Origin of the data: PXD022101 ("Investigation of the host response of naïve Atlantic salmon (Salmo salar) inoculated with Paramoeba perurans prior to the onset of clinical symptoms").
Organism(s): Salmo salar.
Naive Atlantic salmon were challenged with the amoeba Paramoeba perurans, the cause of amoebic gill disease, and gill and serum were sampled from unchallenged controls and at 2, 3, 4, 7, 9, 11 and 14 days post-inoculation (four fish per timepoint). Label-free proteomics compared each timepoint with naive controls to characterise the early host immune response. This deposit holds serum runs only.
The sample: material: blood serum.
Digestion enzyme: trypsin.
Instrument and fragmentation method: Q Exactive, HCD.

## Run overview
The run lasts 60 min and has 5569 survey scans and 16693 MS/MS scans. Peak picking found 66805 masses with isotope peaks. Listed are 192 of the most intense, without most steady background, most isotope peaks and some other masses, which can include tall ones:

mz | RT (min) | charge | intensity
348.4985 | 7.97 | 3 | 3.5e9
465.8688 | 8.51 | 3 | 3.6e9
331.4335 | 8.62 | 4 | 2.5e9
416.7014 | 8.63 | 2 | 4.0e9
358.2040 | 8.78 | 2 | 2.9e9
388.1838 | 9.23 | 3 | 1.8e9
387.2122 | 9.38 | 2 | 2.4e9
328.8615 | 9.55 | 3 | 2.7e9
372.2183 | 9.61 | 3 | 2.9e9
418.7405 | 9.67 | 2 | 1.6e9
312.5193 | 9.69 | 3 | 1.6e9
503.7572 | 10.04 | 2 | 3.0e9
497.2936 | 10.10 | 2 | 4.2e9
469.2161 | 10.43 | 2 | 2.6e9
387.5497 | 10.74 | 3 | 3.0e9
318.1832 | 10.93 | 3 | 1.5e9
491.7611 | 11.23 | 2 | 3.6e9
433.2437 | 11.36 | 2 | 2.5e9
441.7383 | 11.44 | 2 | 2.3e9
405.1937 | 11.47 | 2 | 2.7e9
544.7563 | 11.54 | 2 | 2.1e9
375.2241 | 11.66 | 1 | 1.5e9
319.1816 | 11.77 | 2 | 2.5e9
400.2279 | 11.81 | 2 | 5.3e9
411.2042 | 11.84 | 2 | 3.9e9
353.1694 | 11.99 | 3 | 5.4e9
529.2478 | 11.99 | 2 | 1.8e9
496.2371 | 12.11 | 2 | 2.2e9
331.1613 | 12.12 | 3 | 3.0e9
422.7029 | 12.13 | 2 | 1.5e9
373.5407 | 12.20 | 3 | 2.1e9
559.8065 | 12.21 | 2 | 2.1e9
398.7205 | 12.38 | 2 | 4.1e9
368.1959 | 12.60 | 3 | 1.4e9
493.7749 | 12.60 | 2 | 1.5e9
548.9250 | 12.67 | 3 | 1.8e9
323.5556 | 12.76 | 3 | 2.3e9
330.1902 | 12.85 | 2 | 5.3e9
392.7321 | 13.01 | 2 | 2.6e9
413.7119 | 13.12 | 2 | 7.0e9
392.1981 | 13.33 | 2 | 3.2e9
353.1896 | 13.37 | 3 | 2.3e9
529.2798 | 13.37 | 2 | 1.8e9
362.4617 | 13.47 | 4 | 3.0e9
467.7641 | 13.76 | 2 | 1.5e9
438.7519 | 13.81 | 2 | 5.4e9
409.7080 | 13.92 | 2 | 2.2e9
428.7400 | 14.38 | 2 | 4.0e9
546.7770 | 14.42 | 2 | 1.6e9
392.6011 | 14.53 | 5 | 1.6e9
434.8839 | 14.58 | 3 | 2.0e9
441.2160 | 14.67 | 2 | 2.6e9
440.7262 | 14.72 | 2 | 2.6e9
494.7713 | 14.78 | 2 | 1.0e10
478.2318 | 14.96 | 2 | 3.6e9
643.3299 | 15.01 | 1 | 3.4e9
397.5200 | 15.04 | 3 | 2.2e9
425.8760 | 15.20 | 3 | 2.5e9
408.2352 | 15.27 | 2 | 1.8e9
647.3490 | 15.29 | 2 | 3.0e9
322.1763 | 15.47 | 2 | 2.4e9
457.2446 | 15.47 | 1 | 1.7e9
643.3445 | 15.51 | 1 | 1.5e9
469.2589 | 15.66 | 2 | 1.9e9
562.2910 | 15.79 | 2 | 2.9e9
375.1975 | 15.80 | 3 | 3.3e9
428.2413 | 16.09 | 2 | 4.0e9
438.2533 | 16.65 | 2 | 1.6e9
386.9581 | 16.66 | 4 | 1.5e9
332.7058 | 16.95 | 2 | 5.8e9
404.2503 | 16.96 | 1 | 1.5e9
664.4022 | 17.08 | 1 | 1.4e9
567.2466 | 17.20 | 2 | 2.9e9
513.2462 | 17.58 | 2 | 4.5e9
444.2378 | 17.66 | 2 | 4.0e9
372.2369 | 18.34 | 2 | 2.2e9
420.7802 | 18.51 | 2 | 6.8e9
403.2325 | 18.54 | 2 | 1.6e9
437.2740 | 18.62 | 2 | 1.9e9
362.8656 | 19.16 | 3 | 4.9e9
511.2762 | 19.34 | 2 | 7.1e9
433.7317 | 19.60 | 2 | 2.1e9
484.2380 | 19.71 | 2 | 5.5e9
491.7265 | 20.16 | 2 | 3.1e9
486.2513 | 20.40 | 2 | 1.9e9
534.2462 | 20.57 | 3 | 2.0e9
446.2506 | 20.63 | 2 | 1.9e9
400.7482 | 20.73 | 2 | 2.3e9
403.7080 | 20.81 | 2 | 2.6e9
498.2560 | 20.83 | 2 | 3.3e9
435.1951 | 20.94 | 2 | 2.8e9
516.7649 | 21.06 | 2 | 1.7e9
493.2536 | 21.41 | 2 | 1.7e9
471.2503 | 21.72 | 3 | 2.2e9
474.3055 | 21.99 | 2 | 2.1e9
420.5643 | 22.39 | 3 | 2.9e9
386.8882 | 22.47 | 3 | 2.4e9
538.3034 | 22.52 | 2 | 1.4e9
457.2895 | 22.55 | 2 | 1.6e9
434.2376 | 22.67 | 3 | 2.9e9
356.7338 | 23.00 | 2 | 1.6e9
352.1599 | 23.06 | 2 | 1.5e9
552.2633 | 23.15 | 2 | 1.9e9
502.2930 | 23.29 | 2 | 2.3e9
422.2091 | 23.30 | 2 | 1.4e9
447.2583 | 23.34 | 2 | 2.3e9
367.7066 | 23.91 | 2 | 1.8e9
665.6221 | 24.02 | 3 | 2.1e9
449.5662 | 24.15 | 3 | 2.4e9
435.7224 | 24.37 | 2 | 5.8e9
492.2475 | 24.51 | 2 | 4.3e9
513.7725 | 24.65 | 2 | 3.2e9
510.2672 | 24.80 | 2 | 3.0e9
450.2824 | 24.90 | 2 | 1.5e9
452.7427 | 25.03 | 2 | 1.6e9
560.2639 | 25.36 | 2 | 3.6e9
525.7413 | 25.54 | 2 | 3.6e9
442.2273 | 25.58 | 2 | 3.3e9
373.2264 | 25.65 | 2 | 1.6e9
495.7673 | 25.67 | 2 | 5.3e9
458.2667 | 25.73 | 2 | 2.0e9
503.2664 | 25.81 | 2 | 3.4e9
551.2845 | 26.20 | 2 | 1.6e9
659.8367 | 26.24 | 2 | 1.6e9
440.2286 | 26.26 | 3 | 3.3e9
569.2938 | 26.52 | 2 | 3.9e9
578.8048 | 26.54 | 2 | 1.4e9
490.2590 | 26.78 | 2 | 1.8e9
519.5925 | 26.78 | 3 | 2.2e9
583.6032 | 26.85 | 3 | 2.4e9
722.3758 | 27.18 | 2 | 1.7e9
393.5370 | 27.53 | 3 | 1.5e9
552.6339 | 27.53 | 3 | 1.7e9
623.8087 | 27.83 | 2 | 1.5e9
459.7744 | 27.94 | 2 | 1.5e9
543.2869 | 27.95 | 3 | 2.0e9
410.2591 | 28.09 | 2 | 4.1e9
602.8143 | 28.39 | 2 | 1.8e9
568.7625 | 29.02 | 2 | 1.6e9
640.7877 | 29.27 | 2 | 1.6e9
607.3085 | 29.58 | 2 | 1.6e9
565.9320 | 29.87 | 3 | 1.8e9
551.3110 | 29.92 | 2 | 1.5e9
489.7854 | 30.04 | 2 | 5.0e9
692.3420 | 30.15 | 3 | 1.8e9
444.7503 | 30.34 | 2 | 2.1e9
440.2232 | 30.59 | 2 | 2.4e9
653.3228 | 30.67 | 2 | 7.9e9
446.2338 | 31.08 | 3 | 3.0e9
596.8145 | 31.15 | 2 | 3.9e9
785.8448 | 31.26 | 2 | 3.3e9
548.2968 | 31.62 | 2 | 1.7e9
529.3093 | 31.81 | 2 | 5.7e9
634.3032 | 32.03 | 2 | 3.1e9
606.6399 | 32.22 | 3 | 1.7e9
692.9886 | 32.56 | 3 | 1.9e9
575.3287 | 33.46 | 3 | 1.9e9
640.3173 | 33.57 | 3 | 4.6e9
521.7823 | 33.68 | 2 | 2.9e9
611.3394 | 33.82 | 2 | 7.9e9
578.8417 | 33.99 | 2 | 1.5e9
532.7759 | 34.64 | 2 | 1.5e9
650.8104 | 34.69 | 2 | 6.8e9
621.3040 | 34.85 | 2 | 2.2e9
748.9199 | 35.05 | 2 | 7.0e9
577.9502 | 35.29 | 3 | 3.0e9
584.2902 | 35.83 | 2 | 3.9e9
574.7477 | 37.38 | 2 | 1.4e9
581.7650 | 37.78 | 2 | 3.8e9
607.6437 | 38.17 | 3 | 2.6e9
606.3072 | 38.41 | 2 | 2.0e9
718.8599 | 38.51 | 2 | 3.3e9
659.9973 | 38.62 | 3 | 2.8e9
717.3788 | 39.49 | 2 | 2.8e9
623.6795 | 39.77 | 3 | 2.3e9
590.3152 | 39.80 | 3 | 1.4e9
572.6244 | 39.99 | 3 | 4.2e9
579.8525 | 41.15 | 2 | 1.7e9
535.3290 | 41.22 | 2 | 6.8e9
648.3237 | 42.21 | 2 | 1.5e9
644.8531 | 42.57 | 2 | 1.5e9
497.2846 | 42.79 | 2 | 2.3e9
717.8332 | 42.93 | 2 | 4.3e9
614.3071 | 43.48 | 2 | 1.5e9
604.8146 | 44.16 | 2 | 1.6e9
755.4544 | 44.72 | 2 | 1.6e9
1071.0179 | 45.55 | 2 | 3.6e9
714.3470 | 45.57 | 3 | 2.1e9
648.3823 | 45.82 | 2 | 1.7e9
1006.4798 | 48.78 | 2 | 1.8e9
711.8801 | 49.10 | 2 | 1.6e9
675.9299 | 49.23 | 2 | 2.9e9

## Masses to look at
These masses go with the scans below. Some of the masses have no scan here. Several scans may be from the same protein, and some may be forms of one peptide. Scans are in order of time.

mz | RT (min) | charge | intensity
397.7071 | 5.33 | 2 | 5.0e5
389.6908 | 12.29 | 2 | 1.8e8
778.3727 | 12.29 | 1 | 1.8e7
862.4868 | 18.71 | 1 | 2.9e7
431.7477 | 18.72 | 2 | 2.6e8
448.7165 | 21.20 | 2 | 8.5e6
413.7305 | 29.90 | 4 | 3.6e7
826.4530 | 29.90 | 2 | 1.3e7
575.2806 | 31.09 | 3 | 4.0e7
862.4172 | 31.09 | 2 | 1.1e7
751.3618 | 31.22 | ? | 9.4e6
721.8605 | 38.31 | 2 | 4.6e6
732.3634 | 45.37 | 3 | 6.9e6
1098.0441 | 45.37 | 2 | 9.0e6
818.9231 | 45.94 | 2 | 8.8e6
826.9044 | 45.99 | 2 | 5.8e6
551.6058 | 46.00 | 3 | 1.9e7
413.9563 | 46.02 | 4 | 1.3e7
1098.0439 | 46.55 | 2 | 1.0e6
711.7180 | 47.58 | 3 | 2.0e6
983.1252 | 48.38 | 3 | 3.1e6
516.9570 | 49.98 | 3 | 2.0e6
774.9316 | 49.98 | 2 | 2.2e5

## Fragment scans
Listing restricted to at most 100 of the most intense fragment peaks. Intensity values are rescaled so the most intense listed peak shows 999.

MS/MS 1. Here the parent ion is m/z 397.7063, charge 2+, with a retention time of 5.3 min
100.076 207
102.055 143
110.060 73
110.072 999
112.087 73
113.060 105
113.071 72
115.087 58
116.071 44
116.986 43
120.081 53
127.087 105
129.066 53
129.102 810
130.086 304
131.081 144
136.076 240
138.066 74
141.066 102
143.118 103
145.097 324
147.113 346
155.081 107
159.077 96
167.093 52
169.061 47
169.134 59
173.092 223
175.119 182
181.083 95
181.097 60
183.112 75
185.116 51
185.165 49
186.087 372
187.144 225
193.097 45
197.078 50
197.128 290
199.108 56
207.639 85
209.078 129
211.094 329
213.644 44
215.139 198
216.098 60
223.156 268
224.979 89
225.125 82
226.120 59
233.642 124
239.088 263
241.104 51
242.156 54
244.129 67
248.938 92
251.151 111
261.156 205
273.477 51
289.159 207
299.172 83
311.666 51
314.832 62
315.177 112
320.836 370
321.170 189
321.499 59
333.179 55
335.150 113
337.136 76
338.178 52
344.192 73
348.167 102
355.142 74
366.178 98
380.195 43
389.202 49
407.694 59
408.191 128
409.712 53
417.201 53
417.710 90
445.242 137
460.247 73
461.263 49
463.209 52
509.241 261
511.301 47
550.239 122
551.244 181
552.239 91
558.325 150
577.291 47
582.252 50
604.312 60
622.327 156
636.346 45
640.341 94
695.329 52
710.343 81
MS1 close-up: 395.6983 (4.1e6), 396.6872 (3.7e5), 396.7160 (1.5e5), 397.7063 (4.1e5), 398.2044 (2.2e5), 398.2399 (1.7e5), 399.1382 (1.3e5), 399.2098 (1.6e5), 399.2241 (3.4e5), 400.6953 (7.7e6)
Putative IDs:
1) ATLTM[+15.9949]NK	near certain
Source protein: Apolipoprotein B-100 isoform X1 (apobb.1, A0A1S3M8X5)
Marked peaks:
mz,ion
129.102,y1-18
130.086,y1-17
145.097,a2
147.113,y1
155.081,b2-18
173.092,b2
244.129,y2-17
261.156,y2
311.666,y5^2+
344.192,y3-64
408.191,y3
445.242,y4-64
509.241,y4
558.325,y5-64
604.312,y5-18
622.327,y5

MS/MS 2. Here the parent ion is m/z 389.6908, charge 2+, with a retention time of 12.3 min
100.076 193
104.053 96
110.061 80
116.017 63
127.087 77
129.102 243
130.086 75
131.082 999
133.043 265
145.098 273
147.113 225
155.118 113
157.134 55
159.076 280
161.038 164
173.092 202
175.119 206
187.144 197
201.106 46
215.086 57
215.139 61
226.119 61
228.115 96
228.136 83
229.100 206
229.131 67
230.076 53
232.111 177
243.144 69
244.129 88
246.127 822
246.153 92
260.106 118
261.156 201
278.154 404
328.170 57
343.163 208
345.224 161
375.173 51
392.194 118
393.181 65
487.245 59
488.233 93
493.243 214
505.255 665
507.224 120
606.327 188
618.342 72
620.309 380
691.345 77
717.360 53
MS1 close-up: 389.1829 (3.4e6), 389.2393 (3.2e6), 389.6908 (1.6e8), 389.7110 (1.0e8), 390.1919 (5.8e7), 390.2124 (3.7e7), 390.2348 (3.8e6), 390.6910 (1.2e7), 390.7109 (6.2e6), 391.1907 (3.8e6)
Putative IDs:
1) SALNDMK	near certain
Source protein: Apolipoprotein B-100 isoform X1 (apobb.1, A0A1S3M8X5)
Marked peaks:
mz,ion
104.053,imm(M)
129.102,y1-18
130.086,y1-17
131.082,a2
147.113,y1
159.076,b2
278.154,y2
343.163,int(LND)
375.173,y3-18
393.181,y3
507.224,y4
620.309,y5
691.345,y6

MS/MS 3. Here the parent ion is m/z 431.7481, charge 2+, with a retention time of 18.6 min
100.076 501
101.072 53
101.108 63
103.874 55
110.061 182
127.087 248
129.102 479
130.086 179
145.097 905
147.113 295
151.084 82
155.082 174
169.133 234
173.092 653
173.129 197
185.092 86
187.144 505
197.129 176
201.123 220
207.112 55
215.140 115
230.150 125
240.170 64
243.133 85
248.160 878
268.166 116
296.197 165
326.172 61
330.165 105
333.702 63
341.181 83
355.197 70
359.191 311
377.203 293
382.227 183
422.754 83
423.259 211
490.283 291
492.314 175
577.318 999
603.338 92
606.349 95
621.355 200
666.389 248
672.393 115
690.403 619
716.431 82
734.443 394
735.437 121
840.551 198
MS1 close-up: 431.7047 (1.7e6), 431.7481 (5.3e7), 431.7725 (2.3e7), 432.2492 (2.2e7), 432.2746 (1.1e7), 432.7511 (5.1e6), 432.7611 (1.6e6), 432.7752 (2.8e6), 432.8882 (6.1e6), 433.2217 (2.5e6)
Putative IDs:
1) ATLSIETK	near certain
Source protein: Apolipoprotein B-100 isoform X1 (apobb.1, A0A1S3M8X5)
Marked peaks:
mz,ion
101.108,imm(K)
129.102,y1-18
130.086,y1-17
145.097,a2
147.113,y1
155.082,b2-18
173.092,b2
173.129,int(LS-28)
187.144,int(TL-28)
197.129,int(TL-18)
201.123,int(LS)
215.140,int(TL)
230.150,y2-18
243.133,int(IE)
248.160,y2
268.166,b3-18
330.165,int(SIE)
355.197,b4-18
359.191,y3-18
377.203,y3
490.283,y4
577.318,y5
672.393,y6-18
690.403,y6

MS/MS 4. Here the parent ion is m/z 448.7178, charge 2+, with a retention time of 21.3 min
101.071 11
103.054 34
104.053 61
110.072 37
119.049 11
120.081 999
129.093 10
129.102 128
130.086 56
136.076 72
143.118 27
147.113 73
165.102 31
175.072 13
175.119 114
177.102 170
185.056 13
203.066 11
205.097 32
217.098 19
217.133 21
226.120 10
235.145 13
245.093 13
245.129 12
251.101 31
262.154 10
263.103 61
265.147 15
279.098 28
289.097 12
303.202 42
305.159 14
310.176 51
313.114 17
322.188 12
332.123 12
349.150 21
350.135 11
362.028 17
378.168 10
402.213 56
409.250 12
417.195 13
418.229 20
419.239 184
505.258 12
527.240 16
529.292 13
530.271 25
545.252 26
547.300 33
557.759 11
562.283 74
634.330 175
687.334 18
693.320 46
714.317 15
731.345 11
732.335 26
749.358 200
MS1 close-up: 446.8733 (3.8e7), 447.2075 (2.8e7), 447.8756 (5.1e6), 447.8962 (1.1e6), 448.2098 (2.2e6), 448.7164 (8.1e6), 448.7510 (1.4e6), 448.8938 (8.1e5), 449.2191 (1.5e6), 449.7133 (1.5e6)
Putative IDs:
1) FN[+0.9840]SQPFR	near certain
Source protein: Apolipoprotein B-100 isoform X1 (apobb.1, A0A1S3M8X5)
Marked peaks:
mz,ion
101.071,imm(Q)
120.081,imm(F)
175.072,int(N[+0.9840]S-28)
175.119,y1
185.056,int(N[+0.9840]S-18)
203.066,int(N[+0.9840]S)
217.133,int(PF-28)
226.120,int(QP)
245.093,b2-18
245.129,int(PF)
263.103,b2
305.159,y2-17
322.188,y2
332.123,b3-18
350.135,b3
402.213,y3-17
419.239,y3
529.292,y4-18
530.271,y4-17
547.300,y4
634.330,y5
731.345,y6-18
732.335,y6-17
749.358,y6

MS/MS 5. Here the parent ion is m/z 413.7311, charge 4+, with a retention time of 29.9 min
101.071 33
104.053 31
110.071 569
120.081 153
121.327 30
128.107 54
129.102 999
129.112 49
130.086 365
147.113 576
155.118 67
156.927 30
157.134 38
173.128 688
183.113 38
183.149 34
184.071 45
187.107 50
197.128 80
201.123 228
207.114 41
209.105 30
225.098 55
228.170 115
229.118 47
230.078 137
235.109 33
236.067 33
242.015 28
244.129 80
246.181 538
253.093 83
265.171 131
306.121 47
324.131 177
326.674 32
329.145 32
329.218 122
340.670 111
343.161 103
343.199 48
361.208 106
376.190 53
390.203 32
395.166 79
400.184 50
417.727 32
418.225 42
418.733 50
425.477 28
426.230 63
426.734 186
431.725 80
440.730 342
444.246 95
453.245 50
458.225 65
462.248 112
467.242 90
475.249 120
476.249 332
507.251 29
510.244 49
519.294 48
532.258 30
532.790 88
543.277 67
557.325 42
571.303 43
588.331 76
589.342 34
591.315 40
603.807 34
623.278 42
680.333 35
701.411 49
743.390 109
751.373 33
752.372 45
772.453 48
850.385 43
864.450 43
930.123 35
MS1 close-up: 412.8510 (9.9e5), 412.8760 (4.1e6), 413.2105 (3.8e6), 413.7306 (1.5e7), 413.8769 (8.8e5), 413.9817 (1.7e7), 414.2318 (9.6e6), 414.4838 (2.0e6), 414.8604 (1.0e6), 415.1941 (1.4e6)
Putative IDs:
1) TVKDIADHAILNDVK	near certain
Source protein: Apolipoprotein B-100 isoform X1 (apobb.1, A0A1S3M8X5)
Marked peaks:
mz,ion
110.071,imm(H)
129.102,y1-18
130.086,y1-17
147.113,y1
173.128,a2
183.113,b2-18
201.123,b2
209.105,int(HA)
225.098,int(DH-28)
228.170,y2-18
229.118,int(DI)
230.078,int(ND)
244.129,int(KD)
246.181,y2
253.093,int(DH)
324.131,int(ADH)
329.145,int(NDV)
329.218,b3
343.161,int(LND)
343.199,y3-18
361.208,y3
395.166,int(ADHA)
426.230,b4-18
431.725,b8-18^2+
440.730,b8^2+
444.246,b4
458.225,y4-17
467.242,b9-18^2+
475.249,y4
476.249,b9^2+
532.790,b10^2+
557.325,b5
571.303,y5-17
588.331,y5
701.411,y6
743.390,b7
772.453,y7

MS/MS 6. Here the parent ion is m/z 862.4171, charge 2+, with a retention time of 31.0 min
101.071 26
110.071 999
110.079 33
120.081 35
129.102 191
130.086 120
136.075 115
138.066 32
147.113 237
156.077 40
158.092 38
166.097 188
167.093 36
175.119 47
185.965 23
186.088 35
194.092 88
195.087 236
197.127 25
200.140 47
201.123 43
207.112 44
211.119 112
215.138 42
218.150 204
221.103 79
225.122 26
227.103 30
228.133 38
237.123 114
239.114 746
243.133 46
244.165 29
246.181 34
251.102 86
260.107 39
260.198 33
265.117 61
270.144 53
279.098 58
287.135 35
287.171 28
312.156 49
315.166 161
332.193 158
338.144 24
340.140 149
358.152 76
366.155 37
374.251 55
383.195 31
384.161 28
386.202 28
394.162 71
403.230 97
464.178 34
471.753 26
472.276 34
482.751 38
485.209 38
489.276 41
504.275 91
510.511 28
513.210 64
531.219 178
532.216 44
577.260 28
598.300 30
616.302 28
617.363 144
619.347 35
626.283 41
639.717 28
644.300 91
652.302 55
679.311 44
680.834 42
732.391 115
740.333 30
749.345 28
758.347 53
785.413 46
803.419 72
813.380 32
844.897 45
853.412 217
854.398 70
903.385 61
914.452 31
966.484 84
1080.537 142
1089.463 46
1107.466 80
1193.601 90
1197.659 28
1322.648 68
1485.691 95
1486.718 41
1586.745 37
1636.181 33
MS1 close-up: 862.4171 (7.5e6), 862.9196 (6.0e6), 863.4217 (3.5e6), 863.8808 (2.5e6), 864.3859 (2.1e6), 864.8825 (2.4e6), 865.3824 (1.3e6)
Putative IDs:
1) HTYEINYADLTANAK	near certain
Source protein: Apolipoprotein B-100 isoform X1 (apobb.1, A0A1S3M8X5)
Marked peaks:
mz,ion
110.071,imm(H)
129.102,y1-18
130.086,y1-17
136.075,imm(Y)
147.113,y1
158.092,int(AN-28)
186.088,int(AN)
197.127,int(LT-18)
200.140,y2-18
201.123,y2-17
211.119,a2
215.138,int(LT)
218.150,y2
221.103,b2-18
225.122,int(EI-18)
228.133,int(IN)
237.123,int(TY-28)
239.114,b2
243.133,int(EI)
265.117,int(TY)
287.135,int(TAN)
315.166,y3-17
332.193,y3
384.161,b3-18
386.202,y4-17
394.162,int(TYE)
403.230,y4
464.178,int(NYAD)
504.275,y5
513.210,b4-18
531.219,b4
617.363,y6
626.283,b5-18
644.300,b5
652.302,b11-18^2+
732.391,y7
740.333,b6-18
758.347,b6
785.413,y8-18
803.419,y8
853.412,prec-18^2+
903.385,b7-18
966.484,y9
1080.537,y10
1089.463,b9-18
1107.466,b9
1193.601,y11
1322.648,y12
1586.745,y14

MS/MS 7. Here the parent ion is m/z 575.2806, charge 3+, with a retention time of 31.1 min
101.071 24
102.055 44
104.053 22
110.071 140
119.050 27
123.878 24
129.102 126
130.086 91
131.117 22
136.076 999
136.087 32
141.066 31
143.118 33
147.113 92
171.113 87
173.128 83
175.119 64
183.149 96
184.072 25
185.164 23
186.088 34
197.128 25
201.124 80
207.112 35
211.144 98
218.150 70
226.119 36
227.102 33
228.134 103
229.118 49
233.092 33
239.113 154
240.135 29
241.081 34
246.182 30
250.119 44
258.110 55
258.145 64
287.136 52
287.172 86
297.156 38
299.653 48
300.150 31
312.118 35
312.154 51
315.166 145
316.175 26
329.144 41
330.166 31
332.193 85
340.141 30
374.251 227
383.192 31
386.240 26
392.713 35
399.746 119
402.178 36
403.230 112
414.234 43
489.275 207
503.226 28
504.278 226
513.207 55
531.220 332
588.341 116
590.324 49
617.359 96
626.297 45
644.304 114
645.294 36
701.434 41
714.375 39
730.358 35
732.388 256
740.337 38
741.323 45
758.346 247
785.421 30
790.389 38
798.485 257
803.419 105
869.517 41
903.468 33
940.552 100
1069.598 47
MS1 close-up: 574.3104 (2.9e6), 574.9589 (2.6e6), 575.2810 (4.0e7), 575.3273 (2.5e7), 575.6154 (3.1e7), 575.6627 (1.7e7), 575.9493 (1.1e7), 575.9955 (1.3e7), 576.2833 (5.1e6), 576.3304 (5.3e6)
The same neutral mass as scan 6, in a different charge state and at about the same time. Recurring here: scan 6's y1, y2, y3, y4, y5, y6, y7 and y8.
Putative IDs:
1) HTYEINYADLTANAK	near certain
Source protein: Apolipoprotein B-100 isoform X1 (apobb.1, A0A1S3M8X5)
Marked peaks:
mz,ion
102.055,imm(E)
110.071,imm(H)
129.102,y1-18
130.086,y1-17
136.076,imm(Y)
147.113,y1
186.088,int(AN)
201.124,y2-17
218.150,y2
228.134,int(IN)
229.118,int(DL)
239.113,b2
287.136,int(TAN)
312.154,int(DLT-18)
315.166,y3-17
330.166,int(DLT)
332.193,y3
402.178,b3
403.230,y4
503.226,a4
504.278,y5
513.207,b4-18
531.220,b4
617.359,y6
626.297,b5-18
644.304,b5
714.375,y7-18
732.388,y7
740.337,b6-18
741.323,b6-17
758.346,b6
785.421,y8-18
803.419,y8

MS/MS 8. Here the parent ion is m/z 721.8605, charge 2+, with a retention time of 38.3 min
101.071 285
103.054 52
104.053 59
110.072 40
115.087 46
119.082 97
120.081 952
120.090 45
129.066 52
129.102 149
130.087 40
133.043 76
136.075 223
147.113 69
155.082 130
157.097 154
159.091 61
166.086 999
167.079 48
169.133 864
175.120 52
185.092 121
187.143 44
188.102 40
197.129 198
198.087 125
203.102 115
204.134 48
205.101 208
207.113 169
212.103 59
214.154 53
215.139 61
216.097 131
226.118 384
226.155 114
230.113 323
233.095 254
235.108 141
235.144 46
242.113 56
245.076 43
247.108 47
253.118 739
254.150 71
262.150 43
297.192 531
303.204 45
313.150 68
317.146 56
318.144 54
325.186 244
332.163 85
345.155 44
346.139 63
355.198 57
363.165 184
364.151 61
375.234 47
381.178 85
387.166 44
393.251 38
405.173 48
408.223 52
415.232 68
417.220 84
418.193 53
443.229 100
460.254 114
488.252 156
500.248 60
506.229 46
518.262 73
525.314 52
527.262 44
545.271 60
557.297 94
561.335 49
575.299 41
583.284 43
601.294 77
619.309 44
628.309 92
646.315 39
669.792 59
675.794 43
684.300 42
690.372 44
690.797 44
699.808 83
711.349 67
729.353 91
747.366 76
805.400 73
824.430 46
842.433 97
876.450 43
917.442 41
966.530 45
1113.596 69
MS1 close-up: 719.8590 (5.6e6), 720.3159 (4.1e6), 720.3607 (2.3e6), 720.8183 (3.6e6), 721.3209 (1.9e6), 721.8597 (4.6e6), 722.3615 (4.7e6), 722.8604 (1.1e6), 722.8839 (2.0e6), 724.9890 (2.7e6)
Putative IDs:
1) AGPVYGTTITTQSF	near certain
Source protein: Apolipoprotein B-100 isoform X1 (apobb.1, A0A1S3M8X5)
Marked peaks:
mz,ion
101.071,a2
120.081,imm(F)
129.066,b2
136.075,imm(Y)
155.082,int(GP)
166.086,y1
169.133,int(PV-28)
185.092,int(TT-18)
187.143,int(TI-28)
188.102,int(QS-28)
197.129,int(PV)
198.087,int(QS-18)
203.102,int(TT)
212.103,int(TQ-18)
215.139,int(TI)
216.097,int(QS)
226.118,b3
230.113,int(TQ)
235.108,y2-18
253.118,y2
254.150,int(GPV)
297.192,a4
317.146,int(TQS)
325.186,b4
363.165,y3-18
364.151,y3-17
381.178,y3
418.193,int(TTQS)
460.254,a5
488.252,b5
518.262,int(PVYGT)
527.262,b6-18
545.271,b6
619.309,int(PVYGTT)
628.309,b7-18
646.315,b7
729.353,b8-18
747.366,b8
842.433,b9-18

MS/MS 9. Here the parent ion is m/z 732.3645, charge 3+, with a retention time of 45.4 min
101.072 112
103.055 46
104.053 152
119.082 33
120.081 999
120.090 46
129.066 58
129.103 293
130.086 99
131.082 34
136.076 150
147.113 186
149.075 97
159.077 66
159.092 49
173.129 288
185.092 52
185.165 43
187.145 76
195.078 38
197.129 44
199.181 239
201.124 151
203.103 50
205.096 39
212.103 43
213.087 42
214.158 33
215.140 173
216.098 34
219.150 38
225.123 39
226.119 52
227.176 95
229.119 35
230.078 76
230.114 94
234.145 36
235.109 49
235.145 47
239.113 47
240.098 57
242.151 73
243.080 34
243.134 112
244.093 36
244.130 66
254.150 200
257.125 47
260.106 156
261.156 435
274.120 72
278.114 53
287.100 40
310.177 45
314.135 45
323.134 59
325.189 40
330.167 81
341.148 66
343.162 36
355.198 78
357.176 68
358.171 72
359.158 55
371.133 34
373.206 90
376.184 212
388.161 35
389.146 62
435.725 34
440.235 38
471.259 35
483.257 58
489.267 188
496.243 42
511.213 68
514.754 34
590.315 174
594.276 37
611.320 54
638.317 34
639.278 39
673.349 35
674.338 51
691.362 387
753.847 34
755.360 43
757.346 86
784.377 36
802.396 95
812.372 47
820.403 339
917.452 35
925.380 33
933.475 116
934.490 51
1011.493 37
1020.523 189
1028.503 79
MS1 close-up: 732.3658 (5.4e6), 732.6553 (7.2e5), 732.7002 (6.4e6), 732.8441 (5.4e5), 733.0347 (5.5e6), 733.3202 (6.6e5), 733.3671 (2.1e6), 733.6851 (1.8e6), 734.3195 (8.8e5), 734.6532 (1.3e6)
Putative IDs:
1) ASITQQLDNGFSLETTLDNK	near certain
Source protein: Apolipoprotein B-100 isoform X1 (apobb.1, A0A1S3M8X5)
Marked peaks:
mz,ion
101.072,imm(Q)
120.081,imm(F)
129.103,y1-18
130.086,y1-17
131.082,y2^2+
147.113,y1
159.077,b2
173.129,int(SI-28)
185.092,int(TT-18)
187.145,int(IT-28)
197.129,int(IT-18)
201.124,int(SI)
203.103,int(TT)
205.096,int(GF)
212.103,int(TQ-18)
214.158,int(QL-28)
215.140,int(IT)
225.123,int(LE-18)
229.119,int(LD)
230.078,int(DN)
230.114,int(TQ)
235.109,int(FS)
242.151,int(QL)
243.134,int(LE)
244.130,y2-17
254.150,b3-18
257.125,int(QQ)
261.156,y2
287.100,int(DNG)
330.167,int(SLE)
343.162,int(LDN)
355.198,b4-18
357.176,int(QLD)
358.171,y3-18
359.158,y3-17
373.206,b4
376.184,y3
471.259,y4-18
483.257,b5-18
489.267,y4
590.315,y5
611.320,b6-18
673.349,y6-18
674.338,y6-17
691.362,y6
802.396,y7-18
820.403,y7
1020.523,y9
1028.503,b10

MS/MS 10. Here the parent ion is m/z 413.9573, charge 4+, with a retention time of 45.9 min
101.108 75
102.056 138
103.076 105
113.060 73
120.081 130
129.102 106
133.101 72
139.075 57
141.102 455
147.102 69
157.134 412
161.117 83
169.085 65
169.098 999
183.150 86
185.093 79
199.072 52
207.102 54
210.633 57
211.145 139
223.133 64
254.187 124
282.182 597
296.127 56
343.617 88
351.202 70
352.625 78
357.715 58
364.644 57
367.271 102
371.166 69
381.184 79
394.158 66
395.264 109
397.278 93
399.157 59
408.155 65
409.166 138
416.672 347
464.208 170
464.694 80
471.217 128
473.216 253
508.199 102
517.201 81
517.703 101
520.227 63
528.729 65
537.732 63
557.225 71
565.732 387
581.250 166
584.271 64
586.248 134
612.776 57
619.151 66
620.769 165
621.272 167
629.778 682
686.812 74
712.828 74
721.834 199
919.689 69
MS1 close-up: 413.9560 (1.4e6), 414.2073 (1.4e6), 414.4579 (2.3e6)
Putative IDs: not identified

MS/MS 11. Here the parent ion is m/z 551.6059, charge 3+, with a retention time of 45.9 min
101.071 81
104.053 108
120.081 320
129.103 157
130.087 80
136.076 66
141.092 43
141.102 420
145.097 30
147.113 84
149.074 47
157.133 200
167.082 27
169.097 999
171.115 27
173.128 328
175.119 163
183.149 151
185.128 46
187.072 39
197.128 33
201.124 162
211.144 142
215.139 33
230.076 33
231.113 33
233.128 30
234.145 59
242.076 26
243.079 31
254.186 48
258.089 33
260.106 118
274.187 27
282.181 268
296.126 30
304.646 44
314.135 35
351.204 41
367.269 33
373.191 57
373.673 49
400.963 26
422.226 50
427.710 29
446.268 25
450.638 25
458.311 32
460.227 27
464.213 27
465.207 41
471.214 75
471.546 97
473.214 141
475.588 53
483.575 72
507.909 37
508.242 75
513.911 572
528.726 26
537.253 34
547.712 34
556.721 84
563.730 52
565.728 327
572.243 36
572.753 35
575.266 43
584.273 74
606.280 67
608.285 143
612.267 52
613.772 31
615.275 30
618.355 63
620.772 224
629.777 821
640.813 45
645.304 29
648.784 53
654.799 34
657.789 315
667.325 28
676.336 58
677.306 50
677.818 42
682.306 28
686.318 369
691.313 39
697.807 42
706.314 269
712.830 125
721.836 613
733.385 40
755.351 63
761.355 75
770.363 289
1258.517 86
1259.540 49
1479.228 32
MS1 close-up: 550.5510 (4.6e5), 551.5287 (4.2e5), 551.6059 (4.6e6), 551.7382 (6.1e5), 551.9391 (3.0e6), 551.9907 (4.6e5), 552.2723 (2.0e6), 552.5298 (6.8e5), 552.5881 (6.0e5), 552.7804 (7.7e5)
Putative IDs:
1) LPAIPSEISVPC[+57.0215]FGK + a calcium ion in place of two protons (+37.947 Da) (site open)	very likely
Source protein: Apolipoprotein B-100 isoform X1 (apobb.1, A0A1S3M8X5)
Marked peaks:
mz,ion
120.081,imm(F)
129.103,y1-18
130.087,y1-17
147.113,y1
183.149,a2
211.144,b2
254.186,a3
282.181,b3
304.646,y5^2+
351.204,y3
513.911,y14^3+
528.726,y9-18^2+
572.243,y10-18^2+
608.285,y5
620.772,y11-18^2+
629.777,y11^2+
677.306,y12-18^2+
686.318,y12^2+
712.830,y13-18^2+
721.836,y13^2+
761.355,y14-18^2+
770.363,y14^2+

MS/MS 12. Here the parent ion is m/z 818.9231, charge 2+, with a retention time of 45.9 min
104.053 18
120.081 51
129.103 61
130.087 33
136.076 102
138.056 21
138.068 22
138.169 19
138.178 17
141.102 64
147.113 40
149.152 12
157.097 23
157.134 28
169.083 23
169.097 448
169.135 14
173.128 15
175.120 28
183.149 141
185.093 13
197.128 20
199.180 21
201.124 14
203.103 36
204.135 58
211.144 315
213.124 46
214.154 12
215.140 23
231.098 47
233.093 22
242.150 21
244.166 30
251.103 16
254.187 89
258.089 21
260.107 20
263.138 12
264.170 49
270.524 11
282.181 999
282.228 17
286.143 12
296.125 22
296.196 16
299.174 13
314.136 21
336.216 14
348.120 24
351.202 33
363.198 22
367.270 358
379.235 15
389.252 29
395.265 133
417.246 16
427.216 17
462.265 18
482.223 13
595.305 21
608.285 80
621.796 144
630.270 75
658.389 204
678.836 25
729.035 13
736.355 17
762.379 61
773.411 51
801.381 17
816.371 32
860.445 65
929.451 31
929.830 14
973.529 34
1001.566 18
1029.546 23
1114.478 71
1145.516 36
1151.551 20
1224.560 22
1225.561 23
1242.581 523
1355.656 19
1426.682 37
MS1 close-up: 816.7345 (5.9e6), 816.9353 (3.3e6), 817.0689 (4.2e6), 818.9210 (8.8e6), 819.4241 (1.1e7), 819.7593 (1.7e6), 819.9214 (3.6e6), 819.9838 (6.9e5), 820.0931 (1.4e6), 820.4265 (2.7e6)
Putative IDs: not identified

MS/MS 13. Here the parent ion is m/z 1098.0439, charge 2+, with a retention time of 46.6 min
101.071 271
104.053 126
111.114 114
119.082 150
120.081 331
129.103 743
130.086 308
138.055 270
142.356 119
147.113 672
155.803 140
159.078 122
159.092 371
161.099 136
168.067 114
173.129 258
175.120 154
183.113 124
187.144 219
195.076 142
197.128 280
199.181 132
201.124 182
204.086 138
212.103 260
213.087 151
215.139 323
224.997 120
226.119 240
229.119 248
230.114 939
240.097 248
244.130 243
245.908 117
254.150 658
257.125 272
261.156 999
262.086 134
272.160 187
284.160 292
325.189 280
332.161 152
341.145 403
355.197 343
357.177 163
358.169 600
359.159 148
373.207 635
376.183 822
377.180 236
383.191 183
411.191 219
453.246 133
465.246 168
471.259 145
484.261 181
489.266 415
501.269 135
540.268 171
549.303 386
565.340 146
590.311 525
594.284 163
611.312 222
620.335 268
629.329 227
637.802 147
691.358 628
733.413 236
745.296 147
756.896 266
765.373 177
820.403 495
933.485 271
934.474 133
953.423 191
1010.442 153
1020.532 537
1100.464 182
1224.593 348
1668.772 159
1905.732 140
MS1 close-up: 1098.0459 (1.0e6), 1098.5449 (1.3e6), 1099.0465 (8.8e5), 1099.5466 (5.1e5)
Same neutral mass as scan 9, at another charge. Recurring here: scan 9's y1, y2, y3, y4, y5, y6, y7 and y9.
Putative IDs:
1) ASITQQLDNGFSLETTLDNK	near certain
Source protein: Apolipoprotein B-100 isoform X1 (apobb.1, A0A1S3M8X5)
Marked peaks:
mz,ion
101.071,imm(Q)
120.081,imm(F)
129.103,y1-18
130.086,y1-17
147.113,y1
159.078,b2
173.129,int(SI-28)
183.113,int(SI-18)
187.144,int(IT-28)
197.128,int(IT-18)
201.124,int(SI)
212.103,int(TQ-18)
215.139,int(IT)
229.119,int(LD)
230.114,int(TQ)
244.130,y2-17
254.150,b3-18
257.125,int(QQ)
261.156,y2
272.160,b3
355.197,b4-18
357.177,int(QLD)
358.169,y3-18
359.159,y3-17
373.207,b4
376.183,y3
471.259,y4-18
489.266,y4
501.269,b5
590.311,y5
611.312,b6-18
629.329,b6
691.358,y6
820.403,y7
933.485,y8
1020.532,y9
1224.593,y11

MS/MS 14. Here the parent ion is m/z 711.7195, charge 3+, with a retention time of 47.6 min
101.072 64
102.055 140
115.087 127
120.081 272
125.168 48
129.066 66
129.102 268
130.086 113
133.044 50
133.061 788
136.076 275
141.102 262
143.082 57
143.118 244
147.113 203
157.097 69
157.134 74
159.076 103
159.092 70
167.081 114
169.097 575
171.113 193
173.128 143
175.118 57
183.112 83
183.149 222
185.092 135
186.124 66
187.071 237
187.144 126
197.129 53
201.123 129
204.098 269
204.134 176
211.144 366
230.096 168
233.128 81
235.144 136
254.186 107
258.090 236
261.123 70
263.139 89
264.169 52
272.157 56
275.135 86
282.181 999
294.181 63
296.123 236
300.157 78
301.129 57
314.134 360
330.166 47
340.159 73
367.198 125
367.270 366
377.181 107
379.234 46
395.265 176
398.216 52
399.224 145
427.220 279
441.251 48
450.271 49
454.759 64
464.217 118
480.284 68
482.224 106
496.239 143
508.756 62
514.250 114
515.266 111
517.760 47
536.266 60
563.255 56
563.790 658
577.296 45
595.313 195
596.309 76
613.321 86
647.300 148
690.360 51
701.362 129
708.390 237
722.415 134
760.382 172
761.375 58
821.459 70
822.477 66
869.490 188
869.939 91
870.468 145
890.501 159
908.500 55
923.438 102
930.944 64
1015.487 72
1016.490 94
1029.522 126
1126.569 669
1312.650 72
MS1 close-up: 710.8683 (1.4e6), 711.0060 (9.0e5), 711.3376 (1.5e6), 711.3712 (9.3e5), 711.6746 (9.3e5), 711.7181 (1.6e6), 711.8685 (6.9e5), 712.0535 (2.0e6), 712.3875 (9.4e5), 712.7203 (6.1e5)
Against scan 11, this peptide measures about 480.34 Da heavier. Recurring here: scan 11's b2, b3 and y1. Moved by the same mass, divided by the ion's charge: that scan's y11^2+ to 869.939 (y15^2+ here).
Putative IDs:
1) LPAIPSEISVPC[+57.0215]FGK[+57.0215]LYGK	likely
Source protein: Apolipoprotein B-100 isoform X1 (apobb.1, A0A1S3M8X5), if the peptide is right
Marked peaks:
mz,ion
102.055,imm(E)
120.081,imm(F)
129.102,y1-18
130.086,y1-17
133.044,imm(C(cam))
136.076,imm(Y)
147.113,y1
183.149,a2
186.124,y2-18
204.134,y2
211.144,b2
254.186,a3
264.169,b3-18
282.181,b3
296.123,int(PSE-18)
314.134,int(PSE)
330.166,int(SEI)
367.198,y3
367.270,a4
379.234,int(PAIP)
395.265,b4
427.220,int(IPSE)
480.284,y4
514.250,int(PSEIS)
515.266,y8^2+
563.790,y9^2+
613.321,y10^2+
647.300,int(PC[+57.0215]FGK[+57.0215])
708.390,b7
722.415,y6
760.382,int(PC[+57.0215]FGK[+57.0215]L)
869.490,y7
869.939,y15^2+
890.501,b9-18
908.500,b9
1029.522,y8
1126.569,y9

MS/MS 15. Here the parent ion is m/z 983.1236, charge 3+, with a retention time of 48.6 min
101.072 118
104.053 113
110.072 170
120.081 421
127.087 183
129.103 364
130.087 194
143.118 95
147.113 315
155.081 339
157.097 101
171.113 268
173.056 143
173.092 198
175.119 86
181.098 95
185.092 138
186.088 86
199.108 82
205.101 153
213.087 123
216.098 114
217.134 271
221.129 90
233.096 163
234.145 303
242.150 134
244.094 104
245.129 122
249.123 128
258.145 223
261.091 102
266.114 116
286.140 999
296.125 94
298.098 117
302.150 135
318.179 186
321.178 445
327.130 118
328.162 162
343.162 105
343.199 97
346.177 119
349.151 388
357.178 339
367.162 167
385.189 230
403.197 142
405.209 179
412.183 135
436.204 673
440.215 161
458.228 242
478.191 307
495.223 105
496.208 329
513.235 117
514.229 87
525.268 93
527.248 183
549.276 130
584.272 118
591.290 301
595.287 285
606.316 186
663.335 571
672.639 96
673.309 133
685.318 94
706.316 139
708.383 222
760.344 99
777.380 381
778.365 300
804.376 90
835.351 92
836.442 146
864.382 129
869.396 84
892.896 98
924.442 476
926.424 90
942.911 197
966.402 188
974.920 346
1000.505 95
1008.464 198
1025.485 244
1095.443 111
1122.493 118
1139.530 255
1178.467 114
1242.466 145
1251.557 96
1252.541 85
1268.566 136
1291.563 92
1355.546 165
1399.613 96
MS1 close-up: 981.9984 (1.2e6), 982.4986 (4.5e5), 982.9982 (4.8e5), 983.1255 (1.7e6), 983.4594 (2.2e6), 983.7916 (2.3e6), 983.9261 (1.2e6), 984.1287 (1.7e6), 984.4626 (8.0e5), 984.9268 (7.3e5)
Putative IDs:
1) DGLATSGTTTLQGPFTMENTFNGGIDSSK	near certain
Source protein: Apolipoprotein B-100 isoform X1 (apobb.1, A0A1S3M8X5)
Marked peaks:
mz,ion
101.072,imm(Q)
104.053,imm(M)
120.081,imm(F)
127.087,int(GP-28)
129.103,y1-18
130.087,y1-17
143.118,int(GL-28)
147.113,y1
155.081,int(GP)
171.113,int(GL)
173.056,b2
173.092,int(AT)
205.101,int(TM-28)
216.098,int(NT)
217.134,int(PF-28)
221.129,int(FT-28)
233.096,int(TM)
234.145,y2
242.150,int(LQ)
244.094,int(EN)
245.129,int(PF)
249.123,int(FT)
258.145,a3
261.091,int(ME)
286.140,b3
302.150,int(GPF)
321.178,y3
343.162,int(GGID)
343.199,int(TLQ)
346.177,int(PFT)
357.178,b4
403.197,int(GPFT)
436.204,y4
440.215,b5-18
458.228,b5
527.248,b6-18
584.272,b7-18
606.316,y6
663.335,y7
685.318,b8-18
760.344,y8-17
777.380,y8
804.376,b9
864.382,y16-17^2+
892.896,y17-17^2+
924.442,y9
1000.505,b11-18
1008.464,y10-17
1025.485,y10
1122.493,y11-17
1139.530,y11
1251.557,y12-17
1268.566,y12
1399.613,y13
Likely co-fragmented peptide: QGPTEVLM[+15.9949]EMEDWSGNK [z=2] - b2 186.088, y3 318.179, y4 405.209, b5 513.235, y5 591.290, y6 706.316, y8 966.402, y9 1095.443

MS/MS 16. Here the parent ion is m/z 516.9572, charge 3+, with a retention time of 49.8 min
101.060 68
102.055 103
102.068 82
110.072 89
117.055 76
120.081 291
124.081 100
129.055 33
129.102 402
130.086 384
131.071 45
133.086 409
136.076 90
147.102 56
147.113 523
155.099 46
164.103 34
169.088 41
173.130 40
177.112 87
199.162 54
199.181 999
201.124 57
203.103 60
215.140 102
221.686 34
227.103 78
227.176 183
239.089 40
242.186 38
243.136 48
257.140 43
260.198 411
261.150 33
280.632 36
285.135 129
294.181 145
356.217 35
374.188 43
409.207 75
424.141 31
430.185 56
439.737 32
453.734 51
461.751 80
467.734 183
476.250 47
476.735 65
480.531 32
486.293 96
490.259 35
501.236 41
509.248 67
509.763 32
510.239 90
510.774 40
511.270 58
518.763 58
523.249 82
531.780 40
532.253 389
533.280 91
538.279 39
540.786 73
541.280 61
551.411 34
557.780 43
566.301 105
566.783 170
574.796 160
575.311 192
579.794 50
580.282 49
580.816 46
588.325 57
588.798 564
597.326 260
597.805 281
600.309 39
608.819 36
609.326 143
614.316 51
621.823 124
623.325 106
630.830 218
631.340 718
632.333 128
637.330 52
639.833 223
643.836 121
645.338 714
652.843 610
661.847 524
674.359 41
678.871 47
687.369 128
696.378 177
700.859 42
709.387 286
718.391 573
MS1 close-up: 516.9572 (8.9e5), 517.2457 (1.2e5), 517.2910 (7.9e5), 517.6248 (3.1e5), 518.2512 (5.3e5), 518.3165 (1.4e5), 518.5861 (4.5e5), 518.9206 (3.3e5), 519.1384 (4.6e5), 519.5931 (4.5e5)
Putative IDs:
1) LLEITTLQIPEIK, carrying a calcium ion in place of two protons (+37.947 Da) at an undetermined site	very likely
Source protein: Apolipoprotein B-100 isoform X1 (apobb.1, A0A1S3M8X5)
Marked peaks:
mz,ion
102.055,imm(E)
129.102,y1-18
130.086,y1-17
147.113,y1
199.181,a2
227.176,b2
242.186,y2-18
260.198,y2
356.217,b3
374.188,y6-18^2+
439.737,y7^2+
490.259,y8^2+
531.780,y9-18^2+
540.786,y9^2+
588.325,y10-18^2+
597.326,y10^2+
637.330,y5
652.843,y11-18^2+
661.847,y11^2+
709.387,y12-18^2+
718.391,y12^2+

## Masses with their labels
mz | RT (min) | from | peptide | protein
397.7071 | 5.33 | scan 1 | ATLTM[+15.9949]NK | apobb.1
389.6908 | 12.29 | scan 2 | SALNDMK | apobb.1
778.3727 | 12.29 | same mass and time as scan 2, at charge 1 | SALNDMK | apobb.1
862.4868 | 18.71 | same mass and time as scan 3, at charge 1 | ATLSIETK | apobb.1
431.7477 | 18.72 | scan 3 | ATLSIETK | apobb.1
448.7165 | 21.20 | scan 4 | FN[+0.9840]SQPFR | apobb.1
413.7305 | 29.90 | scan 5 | TVKDIADHAILNDVK | apobb.1
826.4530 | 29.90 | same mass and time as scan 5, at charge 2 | TVKDIADHAILNDVK | apobb.1
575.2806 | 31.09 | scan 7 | HTYEINYADLTANAK | apobb.1
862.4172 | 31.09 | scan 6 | HTYEINYADLTANAK | apobb.1
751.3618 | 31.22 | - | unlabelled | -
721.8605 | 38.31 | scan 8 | AGPVYGTTITTQSF | apobb.1
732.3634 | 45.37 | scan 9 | ASITQQLDNGFSLETTLDNK | apobb.1
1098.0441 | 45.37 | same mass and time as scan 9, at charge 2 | ASITQQLDNGFSLETTLDNK | apobb.1
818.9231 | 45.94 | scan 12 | unlabelled | -
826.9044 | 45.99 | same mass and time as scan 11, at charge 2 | LPAIPSEISVPC[+57.0215]FGK and a calcium ion in place of two protons (+37.947 Da), position not fixed by the fragments | apobb.1
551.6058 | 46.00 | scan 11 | LPAIPSEISVPC[+57.0215]FGK with a calcium ion in place of two protons (+37.947 Da) (unlocalised) | apobb.1
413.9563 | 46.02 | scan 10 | unlabelled | -
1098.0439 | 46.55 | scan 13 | ASITQQLDNGFSLETTLDNK | apobb.1
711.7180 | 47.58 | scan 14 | LPAIPSEISVPC[+57.0215]FGK[+57.0215]LYGK (uncertain) | apobb.1, if the peptide is right
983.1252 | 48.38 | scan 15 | DGLATSGTTTLQGPFTMENTFNGGIDSSK | apobb.1
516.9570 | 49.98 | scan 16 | LLEITTLQIPEIK with a calcium ion in place of two protons (+37.947 Da); the site is not settled | apobb.1
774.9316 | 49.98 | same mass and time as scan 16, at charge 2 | LLEITTLQIPEIK + a calcium ion in place of two protons (+37.947 Da) (site open) | apobb.1

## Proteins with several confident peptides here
- Scans 1, 2, 3, 4, 5, 6, 7, 8, 9, 11, 13, 15 and 16: 11 peptides of Apolipoprotein B-100 isoform X1 (apobb.1, A0A1S3M8X5). These scans cover residues 1457-1470, 1606-1656, 1744-1758, 1791-1797, 1854-1873, 2362-2376 and 2571-2598 of its 3630 residues. Scan 14 may belong here too.